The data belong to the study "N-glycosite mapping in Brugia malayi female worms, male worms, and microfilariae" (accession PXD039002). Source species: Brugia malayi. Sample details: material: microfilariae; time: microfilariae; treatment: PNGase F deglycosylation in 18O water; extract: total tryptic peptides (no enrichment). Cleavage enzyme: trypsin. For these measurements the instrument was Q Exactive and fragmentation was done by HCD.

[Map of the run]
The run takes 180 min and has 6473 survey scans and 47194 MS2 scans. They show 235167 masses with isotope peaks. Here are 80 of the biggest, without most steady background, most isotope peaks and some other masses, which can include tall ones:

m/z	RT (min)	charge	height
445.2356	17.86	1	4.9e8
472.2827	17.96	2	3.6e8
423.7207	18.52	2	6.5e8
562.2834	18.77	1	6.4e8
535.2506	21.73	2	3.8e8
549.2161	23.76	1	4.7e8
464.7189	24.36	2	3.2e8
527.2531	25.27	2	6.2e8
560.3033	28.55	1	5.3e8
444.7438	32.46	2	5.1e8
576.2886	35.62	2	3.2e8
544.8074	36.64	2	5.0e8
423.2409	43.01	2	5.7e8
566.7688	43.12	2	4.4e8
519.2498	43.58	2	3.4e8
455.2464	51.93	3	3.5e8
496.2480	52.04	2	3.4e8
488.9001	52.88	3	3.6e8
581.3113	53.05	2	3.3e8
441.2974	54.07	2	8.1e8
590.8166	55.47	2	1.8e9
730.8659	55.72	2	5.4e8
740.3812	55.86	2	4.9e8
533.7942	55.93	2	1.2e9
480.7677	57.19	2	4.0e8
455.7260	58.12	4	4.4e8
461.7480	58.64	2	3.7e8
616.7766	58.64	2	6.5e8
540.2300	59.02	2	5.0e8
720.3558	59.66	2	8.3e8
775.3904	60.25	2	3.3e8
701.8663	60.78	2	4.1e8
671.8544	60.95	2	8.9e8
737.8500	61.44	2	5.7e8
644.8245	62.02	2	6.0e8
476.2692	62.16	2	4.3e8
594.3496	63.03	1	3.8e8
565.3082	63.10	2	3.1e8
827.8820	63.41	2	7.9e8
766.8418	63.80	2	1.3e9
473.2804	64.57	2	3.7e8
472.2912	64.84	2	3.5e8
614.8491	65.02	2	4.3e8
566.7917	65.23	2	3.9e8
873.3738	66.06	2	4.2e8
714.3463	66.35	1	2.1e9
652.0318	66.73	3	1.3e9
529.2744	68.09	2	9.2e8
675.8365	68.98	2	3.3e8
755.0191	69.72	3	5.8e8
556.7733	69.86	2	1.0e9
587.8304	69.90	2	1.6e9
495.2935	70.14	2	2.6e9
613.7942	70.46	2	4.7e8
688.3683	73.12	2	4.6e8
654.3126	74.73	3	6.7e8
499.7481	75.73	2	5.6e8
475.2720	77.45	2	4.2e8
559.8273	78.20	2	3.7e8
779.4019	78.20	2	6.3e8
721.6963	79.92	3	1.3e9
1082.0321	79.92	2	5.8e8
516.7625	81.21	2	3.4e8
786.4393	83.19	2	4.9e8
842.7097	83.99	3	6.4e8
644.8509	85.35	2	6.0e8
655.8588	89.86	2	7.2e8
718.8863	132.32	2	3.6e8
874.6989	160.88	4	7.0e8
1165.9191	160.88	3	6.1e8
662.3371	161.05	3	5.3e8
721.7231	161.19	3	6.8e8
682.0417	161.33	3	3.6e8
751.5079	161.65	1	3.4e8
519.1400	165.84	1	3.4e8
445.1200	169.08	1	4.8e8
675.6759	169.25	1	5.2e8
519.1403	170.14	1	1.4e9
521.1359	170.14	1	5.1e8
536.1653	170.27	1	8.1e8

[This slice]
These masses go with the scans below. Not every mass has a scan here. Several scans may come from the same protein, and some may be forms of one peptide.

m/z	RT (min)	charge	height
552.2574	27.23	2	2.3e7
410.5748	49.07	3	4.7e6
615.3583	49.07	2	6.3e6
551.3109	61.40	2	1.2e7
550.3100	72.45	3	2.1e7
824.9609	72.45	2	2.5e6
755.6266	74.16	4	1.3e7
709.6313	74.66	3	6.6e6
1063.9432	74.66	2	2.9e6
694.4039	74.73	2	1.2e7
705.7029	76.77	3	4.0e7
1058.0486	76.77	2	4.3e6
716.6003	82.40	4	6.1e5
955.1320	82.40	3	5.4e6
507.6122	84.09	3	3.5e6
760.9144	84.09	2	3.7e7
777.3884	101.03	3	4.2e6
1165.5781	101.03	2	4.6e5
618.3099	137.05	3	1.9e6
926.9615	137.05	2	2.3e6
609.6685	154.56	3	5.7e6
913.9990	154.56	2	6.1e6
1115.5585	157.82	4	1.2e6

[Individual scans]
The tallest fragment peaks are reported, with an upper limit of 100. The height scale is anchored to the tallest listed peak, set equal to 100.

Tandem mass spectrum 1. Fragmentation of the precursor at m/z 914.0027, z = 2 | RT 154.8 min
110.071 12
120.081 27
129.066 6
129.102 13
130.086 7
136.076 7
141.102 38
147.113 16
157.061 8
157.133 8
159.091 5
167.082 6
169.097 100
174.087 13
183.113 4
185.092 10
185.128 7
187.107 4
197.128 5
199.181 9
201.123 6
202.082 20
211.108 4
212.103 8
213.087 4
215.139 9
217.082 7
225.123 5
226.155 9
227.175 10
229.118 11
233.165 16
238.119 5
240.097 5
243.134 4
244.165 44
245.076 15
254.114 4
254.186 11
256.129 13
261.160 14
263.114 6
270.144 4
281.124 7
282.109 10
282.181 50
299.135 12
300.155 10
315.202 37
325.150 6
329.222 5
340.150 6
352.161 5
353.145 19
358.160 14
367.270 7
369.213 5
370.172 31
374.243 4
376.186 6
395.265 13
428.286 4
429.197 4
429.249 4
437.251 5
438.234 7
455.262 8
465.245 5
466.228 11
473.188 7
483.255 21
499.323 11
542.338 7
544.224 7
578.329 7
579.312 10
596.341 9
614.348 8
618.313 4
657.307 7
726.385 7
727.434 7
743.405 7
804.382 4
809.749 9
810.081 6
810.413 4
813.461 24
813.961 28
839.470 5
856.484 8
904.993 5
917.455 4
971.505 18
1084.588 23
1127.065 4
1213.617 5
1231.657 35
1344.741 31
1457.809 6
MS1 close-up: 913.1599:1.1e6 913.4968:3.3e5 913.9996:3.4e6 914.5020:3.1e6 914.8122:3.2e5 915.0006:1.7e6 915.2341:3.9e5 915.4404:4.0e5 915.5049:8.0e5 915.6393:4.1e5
Fragment matches:
147.113 → y(1) +K
244.165 → y(2) +P
315.202 → y(3) +A
428.286 → y(4) +I
499.323 → y(5) +A
614.348 → y(6) +D
727.434 → y(7) +L
1084.588 → y(10) +IDE
1231.657 → y(11) +F
1344.741 → y(12) +L
813.461 → y(15)++ +PAI
202.082 → b(2) +NS
299.135 → b(3) +P
370.172 → b(4) +A
483.255 → b(5) +I
596.341 → b(6) +L
743.405 → b(7) +F
856.484 → b(8) +I
129.102 → y(1)-H2O
130.086 → y(1)-NH3
226.155 → y(2)-H2O
281.124 → b(3)-H2O
282.109 → b(3)-NH3
352.161 → b(4)-H2O
353.145 → b(4)-NH3
465.245 → b(5)-H2O
466.228 → b(5)-NH3
578.329 → b(6)-H2O
579.312 → b(6)-NH3
726.385 → b(7)-NH3
839.470 → b(8)-NH3
174.087 → a(2)
455.262 → a(5)
904.993 → parent-H2O++
141.102 → internal PA-CO
157.133 → internal AI-CO
167.082 → internal SP-H2O
169.097 → internal PA
185.092 → internal SP
185.128 → internal AI
199.181 → internal IL-CO
201.123 → internal ID-CO
215.139 → internal EL-CO
217.082 → internal DE-CO
225.123 → internal EL-H2O
227.175 → internal IL
229.118 → internal ID
233.165 → internal LF-CO
238.119 → internal SPA-H2O
243.134 → internal EL
245.076 → internal DE
256.129 → internal SPA
261.160 → internal LF
282.181 → internal PAI
300.155 → internal LDA
340.150 → internal IDE-H2O
358.160 → internal IDE
369.213 → internal SPAI
374.243 → internal ILF
376.186 → internal FID
395.265 → internal PAIL
429.197 → internal ELDA
473.188 → internal DELD
120.081 → immonium F
813.961 → y(15)++ isotope
First choice: NSPAILFIDELDAIAPK (99%)
From: vesicle-fusing ATPase (Bm1994, A0A0J9XXY9)

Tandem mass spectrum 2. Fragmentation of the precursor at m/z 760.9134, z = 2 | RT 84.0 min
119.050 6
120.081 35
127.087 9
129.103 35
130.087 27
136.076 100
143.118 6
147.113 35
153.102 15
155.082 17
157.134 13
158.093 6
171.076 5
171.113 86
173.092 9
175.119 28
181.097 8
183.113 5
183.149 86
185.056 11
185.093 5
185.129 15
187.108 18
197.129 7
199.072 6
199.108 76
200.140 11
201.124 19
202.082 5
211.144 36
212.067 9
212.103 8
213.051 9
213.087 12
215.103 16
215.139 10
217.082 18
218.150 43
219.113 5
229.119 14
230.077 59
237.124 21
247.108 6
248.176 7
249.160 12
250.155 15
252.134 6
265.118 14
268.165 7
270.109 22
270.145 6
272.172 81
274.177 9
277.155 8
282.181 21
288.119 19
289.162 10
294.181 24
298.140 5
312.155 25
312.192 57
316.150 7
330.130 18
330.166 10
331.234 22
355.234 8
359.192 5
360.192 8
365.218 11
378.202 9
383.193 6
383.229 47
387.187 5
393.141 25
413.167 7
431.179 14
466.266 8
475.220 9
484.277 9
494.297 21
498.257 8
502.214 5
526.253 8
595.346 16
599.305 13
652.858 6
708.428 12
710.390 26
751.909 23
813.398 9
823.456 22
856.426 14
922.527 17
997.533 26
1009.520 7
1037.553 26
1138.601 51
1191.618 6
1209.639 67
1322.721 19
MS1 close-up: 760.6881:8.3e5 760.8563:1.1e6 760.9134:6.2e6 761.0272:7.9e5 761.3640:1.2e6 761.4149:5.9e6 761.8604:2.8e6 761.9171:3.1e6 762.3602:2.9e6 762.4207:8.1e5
Fragment matches:
147.113 → y(1) +K
218.150 → y(2) +A
331.234 → y(3) +L
494.297 → y(4) +Y
595.346 → y(5) +T
708.428 → y(6) +L
823.456 → y(7) +D
922.527 → y(8) +V
1037.553 → y(9) +D
1138.601 → y(10) +T
1209.639 → y(11) +A
1322.721 → y(12) +I
710.390 → y(13)++ +P
199.108 → b(2) +TP
312.192 → b(3) +I
383.229 → b(4) +A
484.277 → b(5) +T
599.305 → b(6) +D
813.398 → b(8) +VD
129.103 → y(1)-H2O
130.087 → y(1)-NH3
200.140 → y(2)-H2O
201.124 → y(2)-NH3
1191.618 → y(11)-H2O
652.858 → y(12)-H2O++
181.097 → b(2)-H2O
294.181 → b(3)-H2O
365.218 → b(4)-H2O
466.266 → b(5)-H2O
1009.520 → b(10)-H2O
171.113 → a(2)
355.234 → a(4)
751.909 → parent-H2O++
155.082 → internal AT-H2O
157.134 → internal IA-CO
173.092 → internal AT
183.149 → internal PI-CO
185.129 → internal IA
187.108 → internal DV-CO
197.129 → internal LT-H2O
199.072 → internal TD-H2O
211.144 → internal PI
215.103 → internal DV
215.139 → internal LT
217.082 → internal TD
229.119 → internal DL
237.124 → internal TY-CO
247.108 → internal TY-H2O
249.160 → internal YL-CO
265.118 → internal TY
270.109 → internal ATD-H2O
277.155 → internal YL
282.181 → internal PIA
288.119 → internal ATD
298.140 → internal TDV-H2O
312.155 → internal DLT-H2O
316.150 → internal TDV
330.130 → internal DVD
330.166 → internal DLT
360.192 → internal LTY-H2O
378.202 → internal LTY
387.187 → internal ATDV
431.179 → internal TDVD
498.257 → internal PIATD
136.076 → immonium Y
First choice: TPIATDVDLTYLAK (99%)
From: vesicle-fusing ATPase (Bm1994, A0A0J9XXY9)

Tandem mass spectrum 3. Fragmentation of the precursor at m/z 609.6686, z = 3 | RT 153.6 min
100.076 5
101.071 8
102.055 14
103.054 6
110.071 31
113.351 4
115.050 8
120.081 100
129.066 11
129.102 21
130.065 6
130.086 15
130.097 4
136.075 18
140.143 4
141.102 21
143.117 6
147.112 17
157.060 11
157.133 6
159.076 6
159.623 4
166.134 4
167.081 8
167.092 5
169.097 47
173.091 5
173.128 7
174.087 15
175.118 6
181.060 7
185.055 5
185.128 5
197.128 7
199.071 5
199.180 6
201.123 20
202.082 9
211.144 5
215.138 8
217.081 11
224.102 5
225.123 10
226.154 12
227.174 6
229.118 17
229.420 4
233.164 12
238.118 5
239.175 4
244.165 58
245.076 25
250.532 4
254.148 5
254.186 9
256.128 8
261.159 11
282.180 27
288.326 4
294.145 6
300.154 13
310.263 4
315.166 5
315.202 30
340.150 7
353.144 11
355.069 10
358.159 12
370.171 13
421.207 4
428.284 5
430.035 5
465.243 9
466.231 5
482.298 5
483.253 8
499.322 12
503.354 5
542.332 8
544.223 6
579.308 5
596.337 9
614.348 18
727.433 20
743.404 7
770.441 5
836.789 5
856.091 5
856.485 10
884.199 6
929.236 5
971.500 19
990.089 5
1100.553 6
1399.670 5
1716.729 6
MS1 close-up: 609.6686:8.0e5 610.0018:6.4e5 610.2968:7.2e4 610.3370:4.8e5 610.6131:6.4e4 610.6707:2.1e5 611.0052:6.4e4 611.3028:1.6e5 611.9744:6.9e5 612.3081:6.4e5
Same neutral mass as scan 1, at another charge. Recurring here: scan 1's b(8), y(1), y(2), y(3), y(4), y(5), y(6) and y(7).
Fragment matches:
147.112 → y(1) +K
244.165 → y(2) +P
315.202 → y(3) +A
428.284 → y(4) +I
499.322 → y(5) +A
614.348 → y(6) +D
727.433 → y(7) +L
971.500 → y(9) +DE
202.082 → b(2) +NS
370.171 → b(4) +PA
483.253 → b(5) +I
596.337 → b(6) +L
743.404 → b(7) +F
856.485 → b(8) +I
1100.553 → b(10) +DE
129.102 → y(1)-H2O
130.086 → y(1)-NH3
226.154 → y(2)-H2O
482.298 → y(5)-NH3
185.055 → b(2)-NH3
353.144 → b(4)-NH3
465.243 → b(5)-H2O
466.231 → b(5)-NH3
579.308 → b(6)-NH3
174.087 → a(2)
238.118 → internal SPA-H2O
256.128 → internal SPA
282.180 → internal PAI
300.154 → internal LDA
340.150 → internal IDE-H2O
358.159 → internal IDE
542.332 → internal PAILF
102.055 → immonium E
120.081 → immonium F
First choice: NSPAILFIDELDAIAPK (99%)
From: vesicle-fusing ATPase (Bm1994, A0A0J9XXY9)

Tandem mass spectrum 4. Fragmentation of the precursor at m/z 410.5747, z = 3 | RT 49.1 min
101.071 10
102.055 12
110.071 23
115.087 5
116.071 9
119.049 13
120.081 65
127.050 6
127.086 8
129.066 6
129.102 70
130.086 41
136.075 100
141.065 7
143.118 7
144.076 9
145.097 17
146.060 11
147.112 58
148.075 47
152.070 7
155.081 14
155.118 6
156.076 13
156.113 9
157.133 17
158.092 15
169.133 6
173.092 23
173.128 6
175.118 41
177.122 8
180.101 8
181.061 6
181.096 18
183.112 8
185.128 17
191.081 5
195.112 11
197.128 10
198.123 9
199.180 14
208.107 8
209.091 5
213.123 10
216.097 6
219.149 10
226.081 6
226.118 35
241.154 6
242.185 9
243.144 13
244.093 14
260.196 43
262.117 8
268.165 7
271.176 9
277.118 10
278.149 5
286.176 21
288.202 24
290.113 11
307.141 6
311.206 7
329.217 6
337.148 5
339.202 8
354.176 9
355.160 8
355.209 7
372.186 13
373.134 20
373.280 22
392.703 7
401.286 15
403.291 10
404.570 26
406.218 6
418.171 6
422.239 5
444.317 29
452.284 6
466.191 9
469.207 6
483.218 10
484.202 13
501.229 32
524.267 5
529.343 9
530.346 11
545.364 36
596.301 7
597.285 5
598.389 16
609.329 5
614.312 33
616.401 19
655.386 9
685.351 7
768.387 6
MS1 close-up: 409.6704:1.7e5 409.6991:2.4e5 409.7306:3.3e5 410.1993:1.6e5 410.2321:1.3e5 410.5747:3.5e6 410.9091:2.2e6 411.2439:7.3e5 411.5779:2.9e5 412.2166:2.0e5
Fragment matches:
147.112 → y(1) +K
260.196 → y(2) +L
373.280 → y(3) +I
444.317 → y(4) +A
545.364 → y(5) +T
616.401 → y(6) +A
243.144 → b(2) +KN
372.186 → b(3) +E
501.229 → b(4) +E
614.312 → b(5) +L
685.351 → b(6) +A
129.102 → y(1)-H2O
130.086 → y(1)-NH3
242.185 → y(2)-H2O
598.389 → y(6)-H2O
226.118 → b(2)-NH3
354.176 → b(3)-H2O
355.160 → b(3)-NH3
483.218 → b(4)-H2O
484.202 → b(4)-NH3
596.301 → b(5)-H2O
597.285 → b(5)-NH3
768.387 → b(7)-H2O
404.570 → parent-H2O+++
268.165 → internal LAT-H2O
286.176 → internal LAT
373.134 → internal NEE
102.055 → immonium E
First choice: KNEELATAILK (99%)
From: vesicle-fusing ATPase (Bm1994, A0A0J9XXY9)

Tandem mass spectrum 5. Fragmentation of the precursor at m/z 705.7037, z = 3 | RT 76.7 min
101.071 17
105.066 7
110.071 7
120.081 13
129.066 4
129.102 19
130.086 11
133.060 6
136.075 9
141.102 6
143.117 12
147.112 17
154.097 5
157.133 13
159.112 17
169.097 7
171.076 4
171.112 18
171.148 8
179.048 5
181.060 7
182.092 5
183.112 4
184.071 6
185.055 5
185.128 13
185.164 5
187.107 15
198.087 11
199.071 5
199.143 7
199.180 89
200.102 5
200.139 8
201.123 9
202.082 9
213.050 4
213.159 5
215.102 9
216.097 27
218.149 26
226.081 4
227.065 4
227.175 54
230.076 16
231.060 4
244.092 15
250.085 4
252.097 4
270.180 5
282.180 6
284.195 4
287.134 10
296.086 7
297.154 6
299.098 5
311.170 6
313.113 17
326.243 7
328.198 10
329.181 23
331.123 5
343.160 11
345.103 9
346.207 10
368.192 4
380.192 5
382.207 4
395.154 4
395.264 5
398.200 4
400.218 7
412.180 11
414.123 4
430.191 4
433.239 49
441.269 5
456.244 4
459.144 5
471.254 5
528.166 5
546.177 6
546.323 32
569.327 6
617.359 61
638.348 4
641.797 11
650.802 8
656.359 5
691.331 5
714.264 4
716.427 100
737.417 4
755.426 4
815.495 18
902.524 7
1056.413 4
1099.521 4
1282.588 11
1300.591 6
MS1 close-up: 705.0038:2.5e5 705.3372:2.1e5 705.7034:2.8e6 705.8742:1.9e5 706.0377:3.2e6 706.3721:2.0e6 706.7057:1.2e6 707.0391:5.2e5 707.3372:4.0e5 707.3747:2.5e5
Fragment matches:
147.112 → y(1) +K
218.149 → y(2) +A
346.207 → y(3) +Q
433.239 → y(4) +S
546.323 → y(5) +L
617.359 → y(6) +A
716.427 → y(7) +V
815.495 → y(8) +V
902.524 → y(9) +S
227.175 → b(2) +LI
326.243 → b(3) +V
441.269 → b(4) +D
569.327 → b(5) +Q
656.359 → b(6) +S
755.426 → b(7) +V
1099.521 → b(10) +NDD
1300.591 → b(12) +NS
129.102 → y(1)-H2O
130.086 → y(1)-NH3
200.139 → y(2)-H2O
201.123 → y(2)-NH3
328.198 → y(3)-H2O
329.181 → y(3)-NH3
638.348 → b(6)-H2O
737.417 → b(7)-H2O
1282.588 → b(12)-H2O
199.180 → a(2)
143.117 → internal VA-CO
157.133 → internal AL-CO
159.112 → internal SV-CO
169.097 → internal SV-H2O
171.112 → internal VA
171.148 → internal VV-CO
184.071 → internal NS-H2O
185.128 → internal AL
185.164 → internal IV-CO
187.107 → internal SV
198.087 → internal QS-H2O
199.143 → internal VV
200.102 → internal QA
202.082 → internal NS
213.159 → internal IV
215.102 → internal VD
216.097 → internal QS
230.076 → internal ND
231.060 → internal DD
244.092 → internal DQ
270.180 → internal VVA
284.195 → internal VAL
287.134 → internal SQA
313.113 → internal DQS-H2O
331.123 → internal DQS
343.160 → internal VDQ
345.103 → internal NDD
400.218 → internal NSVV
430.191 → internal VDQS
456.244 → internal IVDQ
459.144 → internal NDDN
101.071 → immonium Q
First choice: LIVDQSVNDDNSVVALSQAK (99%)
From: vesicle-fusing ATPase (Bm1994, A0A0J9XXY9)

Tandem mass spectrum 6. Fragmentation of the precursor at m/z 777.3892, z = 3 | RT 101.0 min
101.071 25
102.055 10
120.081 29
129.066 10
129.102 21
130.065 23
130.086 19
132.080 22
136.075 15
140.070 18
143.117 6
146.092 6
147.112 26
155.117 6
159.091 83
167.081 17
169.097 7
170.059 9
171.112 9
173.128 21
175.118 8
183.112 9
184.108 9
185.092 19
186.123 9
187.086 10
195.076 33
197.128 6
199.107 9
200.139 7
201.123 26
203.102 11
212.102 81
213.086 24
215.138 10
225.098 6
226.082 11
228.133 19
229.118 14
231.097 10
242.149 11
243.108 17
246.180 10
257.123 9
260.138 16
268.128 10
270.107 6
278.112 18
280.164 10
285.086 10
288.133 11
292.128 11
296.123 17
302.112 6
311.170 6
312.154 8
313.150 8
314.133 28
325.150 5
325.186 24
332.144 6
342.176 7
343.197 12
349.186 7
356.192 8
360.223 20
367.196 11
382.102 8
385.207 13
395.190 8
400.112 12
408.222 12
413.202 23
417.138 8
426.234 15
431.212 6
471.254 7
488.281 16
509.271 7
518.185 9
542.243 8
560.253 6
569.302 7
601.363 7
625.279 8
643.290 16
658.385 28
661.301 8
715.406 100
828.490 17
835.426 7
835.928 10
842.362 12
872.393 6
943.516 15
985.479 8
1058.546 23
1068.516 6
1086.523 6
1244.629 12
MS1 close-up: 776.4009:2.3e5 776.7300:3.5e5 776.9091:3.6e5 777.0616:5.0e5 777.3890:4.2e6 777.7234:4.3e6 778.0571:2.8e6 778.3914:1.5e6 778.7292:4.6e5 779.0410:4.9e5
Fragment matches:
147.112 → y(1) +K
246.180 → y(2) +V
360.223 → y(3) +N
488.281 → y(4) +Q
601.363 → y(5) +L
658.385 → y(6) +G
715.406 → y(7) +G
828.490 → y(8) +I
943.516 → y(9) +D
1058.546 → y(10) +D
1244.629 → y(11) +W
835.426 → y(15)++
231.097 → b(2) +ET
332.144 → b(3) +T
431.212 → b(4) +V
560.253 → b(5) +E
661.301 → b(6) +T
872.393 → b(8) +PN
985.479 → b(9) +I
1086.523 → b(10) +T
129.102 → y(1)-H2O
130.086 → y(1)-NH3
343.197 → y(3)-NH3
471.254 → y(4)-NH3
213.086 → b(2)-H2O
314.133 → b(3)-H2O
413.202 → b(4)-H2O
542.243 → b(5)-H2O
643.290 → b(6)-H2O
1068.516 → b(10)-H2O
102.055 → a(1)
203.102 → a(2)
228.133 → internal IGG
313.150 → internal TPN
325.186 → internal PNI
342.176 → internal QNV
356.192 → internal LQN
417.138 → internal WDD
426.234 → internal TPNI
518.185 → internal TWDD
101.071 → immonium Q
159.091 → immonium W
835.928 → y(15)++ isotope
First choice: ETTVETPNITWDDIGGLQNVK (99%)
From: vesicle-fusing ATPase (Bm1994, A0A0J9XXY9)

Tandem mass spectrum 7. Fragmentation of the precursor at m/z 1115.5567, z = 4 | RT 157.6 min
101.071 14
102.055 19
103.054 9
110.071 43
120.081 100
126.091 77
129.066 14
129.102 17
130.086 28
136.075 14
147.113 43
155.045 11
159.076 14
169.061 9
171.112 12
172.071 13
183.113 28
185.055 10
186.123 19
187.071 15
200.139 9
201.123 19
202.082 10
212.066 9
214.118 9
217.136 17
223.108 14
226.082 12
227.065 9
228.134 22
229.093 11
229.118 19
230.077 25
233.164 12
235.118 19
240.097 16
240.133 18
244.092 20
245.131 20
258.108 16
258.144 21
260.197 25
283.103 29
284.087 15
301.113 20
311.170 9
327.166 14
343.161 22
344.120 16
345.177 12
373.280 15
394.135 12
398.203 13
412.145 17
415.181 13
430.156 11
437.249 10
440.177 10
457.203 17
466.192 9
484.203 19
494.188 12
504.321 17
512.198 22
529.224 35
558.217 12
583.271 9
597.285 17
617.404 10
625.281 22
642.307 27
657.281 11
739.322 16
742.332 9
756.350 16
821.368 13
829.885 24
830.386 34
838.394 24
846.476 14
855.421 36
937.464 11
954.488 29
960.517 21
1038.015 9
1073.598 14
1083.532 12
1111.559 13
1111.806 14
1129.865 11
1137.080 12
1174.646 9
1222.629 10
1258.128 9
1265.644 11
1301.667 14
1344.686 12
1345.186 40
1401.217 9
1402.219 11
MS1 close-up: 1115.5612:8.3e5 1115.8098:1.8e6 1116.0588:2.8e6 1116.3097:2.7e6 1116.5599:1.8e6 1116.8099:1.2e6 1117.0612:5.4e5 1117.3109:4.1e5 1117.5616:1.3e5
Fragment matches: none
First choice: none found

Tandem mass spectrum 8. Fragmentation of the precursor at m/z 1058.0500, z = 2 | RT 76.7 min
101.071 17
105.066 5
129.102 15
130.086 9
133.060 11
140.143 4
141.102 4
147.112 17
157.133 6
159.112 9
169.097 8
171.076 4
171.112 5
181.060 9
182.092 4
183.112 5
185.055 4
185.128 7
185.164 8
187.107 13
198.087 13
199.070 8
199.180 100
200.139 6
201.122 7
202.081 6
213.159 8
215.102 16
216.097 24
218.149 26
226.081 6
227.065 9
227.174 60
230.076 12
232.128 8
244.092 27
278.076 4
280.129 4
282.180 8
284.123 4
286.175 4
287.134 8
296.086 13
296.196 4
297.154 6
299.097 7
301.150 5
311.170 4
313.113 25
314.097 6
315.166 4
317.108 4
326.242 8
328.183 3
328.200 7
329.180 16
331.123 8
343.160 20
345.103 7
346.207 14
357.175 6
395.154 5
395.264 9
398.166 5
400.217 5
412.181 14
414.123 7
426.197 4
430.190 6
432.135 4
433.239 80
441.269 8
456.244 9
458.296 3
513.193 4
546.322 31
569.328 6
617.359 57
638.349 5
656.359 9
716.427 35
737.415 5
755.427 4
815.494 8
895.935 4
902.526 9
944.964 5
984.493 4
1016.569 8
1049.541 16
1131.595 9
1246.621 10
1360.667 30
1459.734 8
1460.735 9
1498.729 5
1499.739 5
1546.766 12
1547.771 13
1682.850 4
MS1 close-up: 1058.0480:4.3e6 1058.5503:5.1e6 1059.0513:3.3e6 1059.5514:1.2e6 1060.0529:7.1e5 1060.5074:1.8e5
Same neutral mass as scan 5, at another charge and at about the same time. Recurring here: scan 5's y(2), y(3), y(4), y(5), y(6), y(7), y(8) and y(9).
Fragment matches:
147.112 → y(1) +K
218.149 → y(2) +A
346.207 → y(3) +Q
433.239 → y(4) +S
546.322 → y(5) +L
617.359 → y(6) +A
716.427 → y(7) +V
815.494 → y(8) +V
902.526 → y(9) +S
1016.569 → y(10) +N
1131.595 → y(11) +D
1246.621 → y(12) +D
1360.667 → y(13) +N
1459.734 → y(14) +V
1546.766 → y(15) +S
944.964 → y(18)++ +VDQ
227.174 → b(2) +LI
326.242 → b(3) +V
441.269 → b(4) +D
569.328 → b(5) +Q
656.359 → b(6) +S
755.427 → b(7) +V
984.493 → b(9) +ND
1498.729 → b(14)
1682.850 → b(16) +AL
129.102 → y(1)-H2O
130.086 → y(1)-NH3
200.139 → y(2)-H2O
201.122 → y(2)-NH3
329.180 → y(3)-NH3
638.349 → b(6)-H2O
737.415 → b(7)-H2O
199.180 → a(2)
1049.541 → parent-NH3++
157.133 → internal AL-CO
159.112 → internal SV-CO
169.097 → internal SV-H2O
171.112 → internal VA
185.128 → internal AL
185.164 → internal IV-CO
187.107 → internal SV
198.087 → internal QS-H2O
202.081 → internal NS
213.159 → internal IV
215.102 → internal VD
216.097 → internal QS
230.076 → internal ND
244.092 → internal DQ
286.175 → internal SVV
287.134 → internal SQA
297.154 → internal QSV-H2O
299.097 → internal DNS-H2O
301.150 → internal SVN
313.113 → internal DQS-H2O
315.166 → internal QSV
317.108 → internal DNS
328.183 → internal IVD
331.123 → internal DQS
343.160 → internal VDQ
345.103 → internal NDD
400.217 → internal NSVV
430.190 → internal VDQS
432.135 → internal DDNS
456.244 → internal IVDQ
101.071 → immonium Q
1460.735 → y(14) isotope
1499.739 → b(14) isotope
1547.771 → y(15) isotope
First choice: LIVDQSVNDDNSVVALSQAK (99%)
From: vesicle-fusing ATPase (Bm1994, A0A0J9XXY9)

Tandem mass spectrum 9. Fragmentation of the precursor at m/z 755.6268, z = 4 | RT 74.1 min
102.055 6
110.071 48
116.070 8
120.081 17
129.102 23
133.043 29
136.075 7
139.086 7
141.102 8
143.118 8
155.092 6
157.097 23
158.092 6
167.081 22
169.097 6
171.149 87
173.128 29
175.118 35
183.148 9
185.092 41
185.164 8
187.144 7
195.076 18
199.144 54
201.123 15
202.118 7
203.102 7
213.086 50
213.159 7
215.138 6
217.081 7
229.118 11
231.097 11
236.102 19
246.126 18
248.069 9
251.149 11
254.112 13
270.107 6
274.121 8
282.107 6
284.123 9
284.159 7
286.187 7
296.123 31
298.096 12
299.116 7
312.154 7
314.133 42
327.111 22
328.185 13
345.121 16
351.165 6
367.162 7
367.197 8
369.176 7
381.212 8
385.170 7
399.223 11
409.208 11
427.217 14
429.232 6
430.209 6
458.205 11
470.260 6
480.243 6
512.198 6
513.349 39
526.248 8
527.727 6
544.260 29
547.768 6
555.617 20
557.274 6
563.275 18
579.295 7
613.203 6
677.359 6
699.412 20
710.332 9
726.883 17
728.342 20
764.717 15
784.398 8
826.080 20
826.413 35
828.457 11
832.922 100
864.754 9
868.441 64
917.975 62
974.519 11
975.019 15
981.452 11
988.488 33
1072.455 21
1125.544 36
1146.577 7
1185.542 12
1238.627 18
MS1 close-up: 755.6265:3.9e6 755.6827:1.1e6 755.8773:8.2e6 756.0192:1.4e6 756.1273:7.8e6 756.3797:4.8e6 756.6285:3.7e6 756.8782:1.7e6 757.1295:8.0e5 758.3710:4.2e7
Fragment matches:
175.118 → y(1) +R
513.349 → y(4) +PIK
699.412 → y(6) +GE
828.457 → y(7) +E
988.488 → y(8) +C(cam)
1125.544 → y(9) +H
563.275 → y(9)++
1238.627 → y(10) +I
726.883 → y(12)++ +TI
784.398 → y(13)++ +D
832.922 → y(14)++ +P
555.617 → y(14)+++
868.441 → y(15)++ +A
579.295 → y(15)+++
917.975 → y(16)++ +V
974.519 → y(17)++ +I
1146.577 → y(20)++ +PSC(cam)
764.717 → y(20)+++
826.080 → y(22)+++ +PS
199.144 → b(2) +VV
328.185 → b(3) +E
429.232 → b(4) +T
544.260 → b(5) +D
728.342 → b(7) +PS
1072.455 → b(10) +PSC(cam)
1185.542 → b(11) +I
158.092 → y(1)-NH3
286.187 → y(2)-NH3
526.248 → b(5)-H2O
710.332 → b(7)-H2O
171.149 → a(2)
141.102 → internal AP-CO
157.097 → internal PS-CO
167.081 → internal PS-H2O
169.097 → internal AP
185.092 → internal PS
185.164 → internal IV-CO
187.144 → internal TI-CO
201.123 → internal VE-CO
203.102 → internal ET-CO
213.086 → internal DP
213.159 → internal IV
215.138 → internal TI
217.081 → internal TD
229.118 → internal VE
231.097 → internal ET
246.126 → internal C(cam)I-CO
248.069 → internal SC(cam)
251.149 → internal IH
274.121 → internal C(cam)I
284.123 → internal APD
296.123 → internal TDP-H2O
298.096 → internal HC(cam)
314.133 → internal TDP
327.111 → internal PSC(cam)-H2O
345.121 → internal PSC(cam)
369.176 → internal PSPS
385.170 → internal APDT
427.217 → internal PDTI
458.205 → internal PSC(cam)I
557.274 → internal PSC(cam)IV
677.359 → internal PDTIIH
102.055 → immonium E
110.071 → immonium H
133.043 → immonium C(cam)
826.413 → y(22)+++ isotope
975.019 → y(17)++ isotope
First choice: VVETDPSPSC(cam)IVAPDTIIHC(cam)EGEPIKR (99%)
From: vesicle-fusing ATPase (Bm1994, A0A0J9XXY9)

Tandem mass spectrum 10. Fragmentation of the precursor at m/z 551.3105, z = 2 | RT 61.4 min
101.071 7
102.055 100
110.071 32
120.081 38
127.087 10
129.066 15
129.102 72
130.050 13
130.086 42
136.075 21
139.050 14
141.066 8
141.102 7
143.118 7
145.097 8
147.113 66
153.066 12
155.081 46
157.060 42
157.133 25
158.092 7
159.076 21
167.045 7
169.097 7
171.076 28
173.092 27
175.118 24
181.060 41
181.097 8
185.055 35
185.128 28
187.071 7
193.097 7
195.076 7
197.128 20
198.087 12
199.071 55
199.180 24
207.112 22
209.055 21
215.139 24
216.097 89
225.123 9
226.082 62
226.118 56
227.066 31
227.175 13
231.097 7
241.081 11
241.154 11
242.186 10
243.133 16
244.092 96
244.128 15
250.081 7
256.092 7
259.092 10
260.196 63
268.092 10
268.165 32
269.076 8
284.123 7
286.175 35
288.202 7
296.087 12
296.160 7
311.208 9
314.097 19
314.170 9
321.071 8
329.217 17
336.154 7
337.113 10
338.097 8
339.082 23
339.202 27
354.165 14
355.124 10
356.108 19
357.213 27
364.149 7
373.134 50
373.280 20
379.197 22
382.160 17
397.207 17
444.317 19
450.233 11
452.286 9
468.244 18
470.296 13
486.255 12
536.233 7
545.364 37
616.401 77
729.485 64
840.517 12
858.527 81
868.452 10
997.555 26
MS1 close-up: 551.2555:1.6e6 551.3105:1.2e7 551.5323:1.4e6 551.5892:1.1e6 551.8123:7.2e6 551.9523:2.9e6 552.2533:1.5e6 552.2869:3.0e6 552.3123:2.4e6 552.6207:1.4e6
Relative to scan 4, this peptide measures about 128.10 Da lighter. Shared peaks include that scan's y(1), y(2), y(3), y(4), y(5) and y(6). Moved by the same mass: that scan's b(3) to 244.092 (b(2) here), b(4) to 373.134 (b(3) here).
Fragment matches:
147.113 → y(1) +K
260.196 → y(2) +L
373.280 → y(3) +I
444.317 → y(4) +A
545.364 → y(5) +T
616.401 → y(6) +A
729.485 → y(7) +L
858.527 → y(8) +E
244.092 → b(2) +NE
373.134 → b(3) +E
129.102 → y(1)-H2O
130.086 → y(1)-NH3
242.186 → y(2)-H2O
840.517 → y(8)-H2O
226.082 → b(2)-H2O
227.066 → b(2)-NH3
355.124 → b(3)-H2O
356.108 → b(3)-NH3
216.097 → a(2)
226.118 → internal ATA-H2O
244.128 → internal ATA
268.165 → internal LAT-H2O
286.175 → internal LAT
296.160 → internal ELA-H2O
314.170 → internal ELA
357.213 → internal LATA
102.055 → immonium E
First choice: NEELATAILK (99%)
From: vesicle-fusing ATPase (Bm1994, A0A0J9XXY9)

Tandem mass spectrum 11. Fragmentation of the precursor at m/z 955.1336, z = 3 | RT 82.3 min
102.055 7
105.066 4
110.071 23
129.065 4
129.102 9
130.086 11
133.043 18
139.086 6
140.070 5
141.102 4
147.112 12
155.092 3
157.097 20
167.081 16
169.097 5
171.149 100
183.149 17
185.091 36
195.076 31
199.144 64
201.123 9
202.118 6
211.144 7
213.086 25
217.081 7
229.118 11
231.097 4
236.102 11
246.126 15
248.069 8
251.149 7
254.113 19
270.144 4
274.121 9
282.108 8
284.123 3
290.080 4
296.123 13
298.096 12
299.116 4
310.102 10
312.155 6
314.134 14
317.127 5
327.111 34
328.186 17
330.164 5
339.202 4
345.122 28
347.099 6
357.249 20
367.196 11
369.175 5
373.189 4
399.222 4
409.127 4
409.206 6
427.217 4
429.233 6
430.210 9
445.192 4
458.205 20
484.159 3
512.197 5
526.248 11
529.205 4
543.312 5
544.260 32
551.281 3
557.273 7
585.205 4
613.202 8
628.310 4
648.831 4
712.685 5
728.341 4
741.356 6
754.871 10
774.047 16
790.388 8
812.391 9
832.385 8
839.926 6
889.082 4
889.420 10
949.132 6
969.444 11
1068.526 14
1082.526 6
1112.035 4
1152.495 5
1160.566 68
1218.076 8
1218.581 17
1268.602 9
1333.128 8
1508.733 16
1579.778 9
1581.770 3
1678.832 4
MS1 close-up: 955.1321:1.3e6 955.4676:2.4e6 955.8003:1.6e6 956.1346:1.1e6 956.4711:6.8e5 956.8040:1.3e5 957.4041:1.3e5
Compared with scan 9, the neutral mass is about 156.10 Da lighter. Recurring here: scan 9's b(2), b(3), b(4), b(5) and b(7). Moved by the same mass: scan 9's y(4) to 357.249 (y(3) here), y(6) to 543.312 (y(5) here), y(8) to 832.385 (y(7) here), y(9) to 969.444 (y(8) here), y(10) to 1082.526 (y(9) here).
Fragment matches:
147.112 → y(1) +K
357.249 → y(3) +PI
543.312 → y(5) +GE
832.385 → y(7) +C(cam)E
969.444 → y(8) +H
1082.526 → y(9) +I
648.831 → y(11)++ +TI
1508.733 → y(13) +PD
754.871 → y(13)++
1579.778 → y(14) +A
790.388 → y(14)++
1678.832 → y(15) +V
839.926 → y(15)++
1068.526 → y(19)++
1112.035 → y(20)++ +S
1160.566 → y(21)++ +P
1218.076 → y(22)++ +D
1268.602 → y(23)++ +T
1333.128 → y(24)++ +E
889.082 → y(24)+++
199.144 → b(2) +VV
328.186 → b(3) +E
429.233 → b(4) +T
544.260 → b(5) +D
728.341 → b(7) +PS
129.102 → y(1)-H2O
130.086 → y(1)-NH3
526.248 → b(5)-H2O
171.149 → a(2)
949.132 → parent-H2O+++
141.102 → internal AP-CO
157.097 → internal PS-CO
167.081 → internal PS-H2O
169.097 → internal AP
183.149 → internal PI-CO
185.091 → internal PS
201.123 → internal VE-CO
211.144 → internal PI
213.086 → internal DP
217.081 → internal TD
229.118 → internal VE
231.097 → internal ET
246.126 → internal C(cam)I-CO
248.069 → internal SC(cam)
251.149 → internal IH
274.121 → internal C(cam)I
284.123 → internal APD
290.080 → internal C(cam)E
296.123 → internal TDP-H2O
298.096 → internal HC(cam)
312.155 → internal VET-H2O
314.134 → internal TDP
327.111 → internal PSC(cam)-H2O
330.164 → internal VET
345.122 → internal PSC(cam)
347.099 → internal C(cam)EG
369.175 → internal PSPS
373.189 → internal C(cam)IV
427.217 → internal PDTI
445.192 → internal VETD
458.205 → internal PSC(cam)I
484.159 → internal HC(cam)EG
529.205 → internal PSPSC(cam)
557.273 → internal PSC(cam)IV
628.310 → internal PSC(cam)IVA
102.055 → immonium E
110.071 → immonium H
133.043 → immonium C(cam)
889.420 → y(24)+++ isotope
1218.581 → y(22)++ isotope
First choice: VVETDPSPSC(cam)IVAPDTIIHC(cam)EGEPIK (99%)
From: vesicle-fusing ATPase (Bm1994, A0A0J9XXY9)

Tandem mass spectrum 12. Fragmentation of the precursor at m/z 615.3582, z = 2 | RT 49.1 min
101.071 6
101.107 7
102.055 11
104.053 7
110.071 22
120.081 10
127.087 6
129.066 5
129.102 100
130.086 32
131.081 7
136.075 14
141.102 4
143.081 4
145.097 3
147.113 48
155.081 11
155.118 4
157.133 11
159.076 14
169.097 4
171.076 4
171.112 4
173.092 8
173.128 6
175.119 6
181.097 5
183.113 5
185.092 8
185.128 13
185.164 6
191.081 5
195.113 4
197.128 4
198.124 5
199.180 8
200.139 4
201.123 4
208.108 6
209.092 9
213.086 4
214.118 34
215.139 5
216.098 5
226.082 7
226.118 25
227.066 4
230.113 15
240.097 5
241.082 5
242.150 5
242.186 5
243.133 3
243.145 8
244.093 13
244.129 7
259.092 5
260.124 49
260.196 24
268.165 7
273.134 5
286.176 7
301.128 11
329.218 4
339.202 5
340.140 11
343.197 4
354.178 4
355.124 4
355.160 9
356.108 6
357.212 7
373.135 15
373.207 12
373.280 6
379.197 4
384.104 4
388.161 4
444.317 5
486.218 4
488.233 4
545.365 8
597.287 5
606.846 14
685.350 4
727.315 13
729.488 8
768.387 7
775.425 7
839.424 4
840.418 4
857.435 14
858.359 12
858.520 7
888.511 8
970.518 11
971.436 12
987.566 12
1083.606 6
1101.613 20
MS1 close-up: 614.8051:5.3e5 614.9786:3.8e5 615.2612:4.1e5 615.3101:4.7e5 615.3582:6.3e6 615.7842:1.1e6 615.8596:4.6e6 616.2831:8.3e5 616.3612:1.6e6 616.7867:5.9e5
Same neutral mass as scan 4, in a different charge state and at about the same time. The peaks in common include that scan's b(2), b(6), y(1), y(2), y(3), y(4) and y(5).
Fragment matches:
147.113 → y(1) +K
260.196 → y(2) +L
373.280 → y(3) +I
444.317 → y(4) +A
545.365 → y(5) +T
729.488 → y(7) +LA
858.520 → y(8) +E
987.566 → y(9) +E
1101.613 → y(10) +N
243.145 → b(2) +KN
685.350 → b(6)
857.435 → b(8) +TA
970.518 → b(9) +I
1083.606 → b(10) +L
129.102 → y(1)-H2O
130.086 → y(1)-NH3
242.186 → y(2)-H2O
226.118 → b(2)-NH3
354.178 → b(3)-H2O
355.160 → b(3)-NH3
597.287 → b(5)-NH3
768.387 → b(7)-H2O
839.424 → b(8)-H2O
101.107 → a(1)
606.846 → parent-NH3++
244.129 → internal ATA
268.165 → internal LAT-H2O
286.176 → internal LAT
355.124 → internal NEE-H2O
357.212 → internal LATA
373.135 → internal NEE
486.218 → internal NEEL
102.055 → immonium E
First choice: KNEELATAILK (99%)
From: vesicle-fusing ATPase (Bm1994, A0A0J9XXY9)

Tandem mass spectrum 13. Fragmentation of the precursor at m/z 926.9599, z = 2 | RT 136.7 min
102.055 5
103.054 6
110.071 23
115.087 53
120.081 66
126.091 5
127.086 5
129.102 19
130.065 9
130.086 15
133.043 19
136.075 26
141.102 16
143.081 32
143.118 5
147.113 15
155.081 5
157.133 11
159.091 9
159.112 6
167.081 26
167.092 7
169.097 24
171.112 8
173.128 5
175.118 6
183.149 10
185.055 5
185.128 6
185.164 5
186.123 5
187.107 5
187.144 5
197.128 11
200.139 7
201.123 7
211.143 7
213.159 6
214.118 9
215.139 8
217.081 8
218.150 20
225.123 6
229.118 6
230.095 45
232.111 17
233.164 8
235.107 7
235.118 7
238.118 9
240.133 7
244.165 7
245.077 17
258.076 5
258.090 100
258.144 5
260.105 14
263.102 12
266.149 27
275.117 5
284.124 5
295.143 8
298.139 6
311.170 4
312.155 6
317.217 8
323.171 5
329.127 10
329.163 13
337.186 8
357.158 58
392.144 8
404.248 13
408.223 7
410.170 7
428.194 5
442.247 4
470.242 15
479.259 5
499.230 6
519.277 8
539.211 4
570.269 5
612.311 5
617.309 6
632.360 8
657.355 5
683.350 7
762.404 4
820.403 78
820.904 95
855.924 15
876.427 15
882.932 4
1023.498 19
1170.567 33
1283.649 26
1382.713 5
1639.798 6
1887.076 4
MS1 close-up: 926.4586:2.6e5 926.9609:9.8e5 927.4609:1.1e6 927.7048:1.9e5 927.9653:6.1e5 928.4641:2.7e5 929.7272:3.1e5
Fragment matches:
147.113 → y(1) +K
218.150 → y(2) +A
317.217 → y(3) +V
404.248 → y(4) +S
519.277 → y(5) +D
632.360 → y(6) +L
876.427 → y(8) +DE
1023.498 → y(9) +F
1170.567 → y(10) +F
1283.649 → y(11) +L
1382.713 → y(12) +V
1639.798 → y(14) +PC(cam)
820.403 → y(14)++
855.924 → y(15)++ +A
143.081 → b(2) +AA
214.118 → b(3) +A
311.170 → b(4) +P
570.269 → b(6) +C(cam)V
683.350 → b(7) +L
129.102 → y(1)-H2O
130.086 → y(1)-NH3
200.139 → y(2)-H2O
201.123 → y(2)-NH3
882.932 → y(16)-NH3++
115.087 → a(2)
186.123 → a(3)
240.133 → internal AAP
258.144 → internal SVA
329.127 → internal APC(cam)
357.158 → internal PC(cam)V
392.144 → internal FDE
410.170 → internal FFD
428.194 → internal APC(cam)V
470.242 → internal PC(cam)VL
539.211 → internal FFDE
617.309 → internal PC(cam)VLF
102.055 → immonium E
120.081 → immonium F
133.043 → immonium C(cam)
820.904 → y(14)++ isotope
First choice: AAAPC(cam)VLFFDELDSVAK (99%)
From: vesicle-fusing ATPase (Bm1994, A0A0J9XXY9)

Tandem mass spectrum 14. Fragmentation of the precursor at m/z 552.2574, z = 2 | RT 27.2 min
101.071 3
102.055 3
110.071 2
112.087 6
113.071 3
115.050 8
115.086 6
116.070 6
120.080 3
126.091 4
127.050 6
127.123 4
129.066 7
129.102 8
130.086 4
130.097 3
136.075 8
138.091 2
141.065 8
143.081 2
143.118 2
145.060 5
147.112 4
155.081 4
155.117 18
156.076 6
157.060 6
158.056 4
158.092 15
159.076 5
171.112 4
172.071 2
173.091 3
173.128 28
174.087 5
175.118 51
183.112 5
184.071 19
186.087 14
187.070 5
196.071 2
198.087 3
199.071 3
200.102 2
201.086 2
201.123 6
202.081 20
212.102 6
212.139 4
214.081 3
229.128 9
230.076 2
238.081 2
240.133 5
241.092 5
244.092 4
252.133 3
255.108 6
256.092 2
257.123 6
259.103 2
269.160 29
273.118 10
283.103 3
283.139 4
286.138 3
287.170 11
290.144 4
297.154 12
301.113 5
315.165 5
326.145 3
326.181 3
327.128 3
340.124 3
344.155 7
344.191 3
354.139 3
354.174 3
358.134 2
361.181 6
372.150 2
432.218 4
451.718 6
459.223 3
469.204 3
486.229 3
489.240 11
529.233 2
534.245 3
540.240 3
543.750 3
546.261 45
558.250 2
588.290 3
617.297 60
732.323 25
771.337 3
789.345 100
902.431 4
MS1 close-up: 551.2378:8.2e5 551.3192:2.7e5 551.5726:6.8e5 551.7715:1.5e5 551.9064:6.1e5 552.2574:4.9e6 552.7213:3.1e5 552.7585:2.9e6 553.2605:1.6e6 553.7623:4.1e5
Fragment matches:
175.118 → y(1) +R
290.144 → y(2) +D
361.181 → y(3) +A
432.218 → y(4) +A
489.240 → y(5) +G
546.261 → y(6) +G
617.297 → y(7) +A
732.323 → y(8) +D
789.345 → y(9) +G
902.431 → y(10) +I
451.718 → y(10)++
115.050 → b(2) +GG
202.081 → b(3) +S
315.165 → b(4) +I
558.250 → b(7) +GDA
158.092 → y(1)-NH3
273.118 → y(2)-NH3
344.155 → y(3)-NH3
529.233 → y(6)-NH3
771.337 → y(9)-H2O
486.229 → y(11)-H2O++
184.071 → b(3)-H2O
297.154 → b(4)-H2O
354.174 → b(5)-H2O
469.204 → b(6)-H2O
540.240 → b(7)-H2O
174.087 → a(3)
287.170 → a(4)
101.071 → internal AG-CO
115.086 → internal AA-CO
127.050 → internal GS-H2O
129.066 → internal AG
143.081 → internal AA
143.118 → internal IG-CO
145.060 → internal GS
159.076 → internal DA-CO
171.112 → internal IG
173.128 → internal SI-CO
183.112 → internal SI-H2O
186.087 → internal AGG
187.070 → internal DA
200.102 → internal GAA
201.123 → internal SI
244.092 → internal GDA
257.123 → internal AGGA
286.138 → internal IGD
301.113 → internal GDAG
112.087 → immonium R-NH3
First choice: GGSIGDAGGAADR (99%)
From: vesicle-fusing ATPase (Bm1994, A0A0J9XXY9)

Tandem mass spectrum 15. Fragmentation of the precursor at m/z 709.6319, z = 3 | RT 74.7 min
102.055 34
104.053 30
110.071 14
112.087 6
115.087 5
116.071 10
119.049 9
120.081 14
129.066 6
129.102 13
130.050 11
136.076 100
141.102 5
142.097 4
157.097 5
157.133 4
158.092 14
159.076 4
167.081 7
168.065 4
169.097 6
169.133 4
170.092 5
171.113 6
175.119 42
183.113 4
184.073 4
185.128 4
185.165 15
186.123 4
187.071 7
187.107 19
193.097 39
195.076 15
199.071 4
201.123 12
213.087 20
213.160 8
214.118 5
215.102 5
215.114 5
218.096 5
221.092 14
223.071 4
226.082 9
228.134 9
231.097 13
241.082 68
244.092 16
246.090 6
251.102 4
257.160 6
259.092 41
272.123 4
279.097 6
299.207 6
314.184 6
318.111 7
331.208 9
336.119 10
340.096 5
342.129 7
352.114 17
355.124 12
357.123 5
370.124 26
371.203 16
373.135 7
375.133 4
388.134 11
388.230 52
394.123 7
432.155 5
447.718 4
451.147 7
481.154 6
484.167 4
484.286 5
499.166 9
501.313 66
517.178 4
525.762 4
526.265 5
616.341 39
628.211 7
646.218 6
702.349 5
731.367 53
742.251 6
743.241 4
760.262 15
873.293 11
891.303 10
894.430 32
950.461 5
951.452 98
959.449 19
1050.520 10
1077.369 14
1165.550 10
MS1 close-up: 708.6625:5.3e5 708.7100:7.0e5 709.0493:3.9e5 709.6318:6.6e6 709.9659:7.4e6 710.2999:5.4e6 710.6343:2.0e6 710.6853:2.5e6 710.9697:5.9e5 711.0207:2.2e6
Fragment matches:
175.119 → y(1) +R
331.208 → y(3) +GV
388.230 → y(4) +G
501.313 → y(5) +I
616.341 → y(6) +D
731.367 → y(7) +D
894.430 → y(8) +Y
447.718 → y(8)++
951.452 → y(9) +G
1050.520 → y(10) +V
525.762 → y(10)++
1165.550 → y(11) +D
259.092 → b(2) +EE
388.134 → b(3) +E
517.178 → b(4) +E
646.218 → b(5) +E
760.262 → b(6) +N
891.303 → b(7) +M
1077.369 → b(9) +AD
158.092 → y(1)-NH3
257.160 → y(2)-NH3
314.184 → y(3)-NH3
371.203 → y(4)-NH3
484.286 → y(5)-NH3
241.082 → b(2)-H2O
370.124 → b(3)-H2O
499.166 → b(4)-H2O
628.211 → b(5)-H2O
742.251 → b(6)-H2O
743.241 → b(6)-NH3
873.293 → b(7)-H2O
102.055 → a(1)
231.097 → a(2)
129.102 → internal VG-CO
157.097 → internal VG
159.076 → internal AD-CO
171.113 → internal IG
187.071 → internal AD
187.107 → internal DV-CO
193.097 → internal GY-CO
214.118 → internal GGV
215.102 → internal DV
218.096 → internal NM-CO
221.092 → internal GY
226.082 → internal EN-H2O
228.134 → internal IGG
244.092 → internal EN
246.090 → internal NM
251.102 → internal YD-CO
272.123 → internal DVG
279.097 → internal YD
318.111 → internal MAD
336.119 → internal GYD
355.124 → internal EEN-H2O
357.123 → internal ENM-H2O
373.135 → internal EEN
375.133 → internal ENM
394.123 → internal YDD
432.155 → internal NMAD
451.147 → internal GYDD
104.053 → immonium M
112.087 → immonium R-NH3
136.076 → immonium Y
526.265 → y(10)++ isotope
First choice: EEEEENMADVGYDDIGGVR (99%)
From: vesicle-fusing ATPase (Bm1994, A0A0J9XXY9)

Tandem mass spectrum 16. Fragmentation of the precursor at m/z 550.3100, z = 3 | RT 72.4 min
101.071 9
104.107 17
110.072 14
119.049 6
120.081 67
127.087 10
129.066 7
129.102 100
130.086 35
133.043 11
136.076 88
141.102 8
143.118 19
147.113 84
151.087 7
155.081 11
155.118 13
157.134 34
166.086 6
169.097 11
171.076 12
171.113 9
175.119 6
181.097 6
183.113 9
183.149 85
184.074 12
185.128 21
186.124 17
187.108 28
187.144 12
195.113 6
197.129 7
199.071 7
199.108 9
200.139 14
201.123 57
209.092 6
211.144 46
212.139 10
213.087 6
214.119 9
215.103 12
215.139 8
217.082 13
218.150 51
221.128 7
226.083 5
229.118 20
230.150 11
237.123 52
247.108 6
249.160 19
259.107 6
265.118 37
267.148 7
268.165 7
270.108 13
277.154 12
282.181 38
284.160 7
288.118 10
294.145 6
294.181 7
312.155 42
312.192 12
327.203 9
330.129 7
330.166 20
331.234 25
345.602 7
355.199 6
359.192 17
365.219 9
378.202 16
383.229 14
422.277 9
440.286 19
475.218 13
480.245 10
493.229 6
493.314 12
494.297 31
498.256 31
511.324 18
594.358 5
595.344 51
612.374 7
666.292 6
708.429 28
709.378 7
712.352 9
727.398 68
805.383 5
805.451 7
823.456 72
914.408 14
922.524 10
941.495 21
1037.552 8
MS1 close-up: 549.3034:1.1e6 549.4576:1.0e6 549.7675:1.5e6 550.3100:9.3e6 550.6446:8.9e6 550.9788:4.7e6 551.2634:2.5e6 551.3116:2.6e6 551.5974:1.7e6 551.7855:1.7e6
Compared with scan 2, this peptide measures about 128.10 Da heavier. The peaks in common include scan 2's y(2), y(3), y(4), y(5), y(6), y(7), y(8) and y(9). Moved by the same mass: scan 2's b(2) to 327.203 (b(3) here), b(3) to 440.286 (b(4) here), b(4) to 511.324 (b(5) here), b(5) to 612.374 (b(6) here), b(6) to 727.398 (b(7) here).
Fragment matches:
147.113 → y(1) +K
218.150 → y(2) +A
331.234 → y(3) +L
494.297 → y(4) +Y
595.344 → y(5) +T
708.429 → y(6) +L
823.456 → y(7) +D
922.524 → y(8) +V
1037.552 → y(9) +D
230.150 → b(2) +KT
327.203 → b(3) +P
440.286 → b(4) +I
511.324 → b(5) +A
612.374 → b(6) +T
727.398 → b(7) +D
941.495 → b(9) +VD
129.102 → y(1)-H2O
130.086 → y(1)-NH3
200.139 → y(2)-H2O
201.123 → y(2)-NH3
805.451 → y(7)-H2O
212.139 → b(2)-H2O
422.277 → b(4)-H2O
493.314 → b(5)-H2O
594.358 → b(6)-H2O
355.199 → b(7)-H2O++
270.108 → internal ATD-H2O
282.181 → internal PIA
288.118 → internal ATD
294.181 → internal TPI-H2O
312.155 → internal DLT-H2O
312.192 → internal TPI
330.129 → internal DVD
330.166 → internal DLT
378.202 → internal LTY
383.229 → internal TPIA
493.229 → internal DLTY
498.256 → internal PIATD
136.076 → immonium Y
First choice: KTPIATDVDLTYLAK (99%)
From: vesicle-fusing ATPase (Bm1994, A0A0J9XXY9)

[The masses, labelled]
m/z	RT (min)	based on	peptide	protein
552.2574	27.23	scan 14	GGSIGDAGGAADR	vesicle-fusing ATPase (A0A0J9XXY9)
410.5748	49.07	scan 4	KNEELATAILK	vesicle-fusing ATPase (A0A0J9XXY9)
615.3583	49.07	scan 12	KNEELATAILK	vesicle-fusing ATPase (A0A0J9XXY9)
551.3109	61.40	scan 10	NEELATAILK	vesicle-fusing ATPase (A0A0J9XXY9)
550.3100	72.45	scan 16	KTPIATDVDLTYLAK	vesicle-fusing ATPase (A0A0J9XXY9)
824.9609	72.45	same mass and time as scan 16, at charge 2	KTPIATDVDLTYLAK	vesicle-fusing ATPase (A0A0J9XXY9)
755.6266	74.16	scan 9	VVETDPSPSC(cam)IVAPDTIIHC(cam)EGEPIKR	vesicle-fusing ATPase (A0A0J9XXY9)
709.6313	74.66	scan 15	EEEEENMADVGYDDIGGVR	vesicle-fusing ATPase (A0A0J9XXY9)
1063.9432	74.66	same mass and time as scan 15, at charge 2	EEEEENMADVGYDDIGGVR	vesicle-fusing ATPase (A0A0J9XXY9)
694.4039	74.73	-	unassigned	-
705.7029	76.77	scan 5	LIVDQSVNDDNSVVALSQAK	vesicle-fusing ATPase (A0A0J9XXY9)
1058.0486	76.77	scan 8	LIVDQSVNDDNSVVALSQAK	vesicle-fusing ATPase (A0A0J9XXY9)
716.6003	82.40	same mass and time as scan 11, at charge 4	VVETDPSPSC(cam)IVAPDTIIHC(cam)EGEPIK	vesicle-fusing ATPase (A0A0J9XXY9)
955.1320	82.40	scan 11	VVETDPSPSC(cam)IVAPDTIIHC(cam)EGEPIK	vesicle-fusing ATPase (A0A0J9XXY9)
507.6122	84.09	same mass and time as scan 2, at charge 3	TPIATDVDLTYLAK	vesicle-fusing ATPase (A0A0J9XXY9)
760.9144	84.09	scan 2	TPIATDVDLTYLAK	vesicle-fusing ATPase (A0A0J9XXY9)
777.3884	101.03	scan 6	ETTVETPNITWDDIGGLQNVK	vesicle-fusing ATPase (A0A0J9XXY9)
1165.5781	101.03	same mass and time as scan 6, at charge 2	ETTVETPNITWDDIGGLQNVK	vesicle-fusing ATPase (A0A0J9XXY9)
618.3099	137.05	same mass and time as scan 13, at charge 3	AAAPC(cam)VLFFDELDSVAK	vesicle-fusing ATPase (A0A0J9XXY9)
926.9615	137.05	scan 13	AAAPC(cam)VLFFDELDSVAK	vesicle-fusing ATPase (A0A0J9XXY9)
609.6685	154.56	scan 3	NSPAILFIDELDAIAPK	vesicle-fusing ATPase (A0A0J9XXY9)
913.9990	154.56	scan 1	NSPAILFIDELDAIAPK	vesicle-fusing ATPase (A0A0J9XXY9)
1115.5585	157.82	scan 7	unassigned	-

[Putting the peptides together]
- Scans 1, 2, 3, 4, 5, 6, 8, 9, 10, 11, 12, 13, 14, 15 and 16: 12 peptides of vesicle-fusing ATPase (Bm1994, A0A0J9XXY9). These scans cover residues 14-24, 32-51, 171-216, 302-318, 472-492, 574-590, 593-605 and 669-683 of its 812 residues.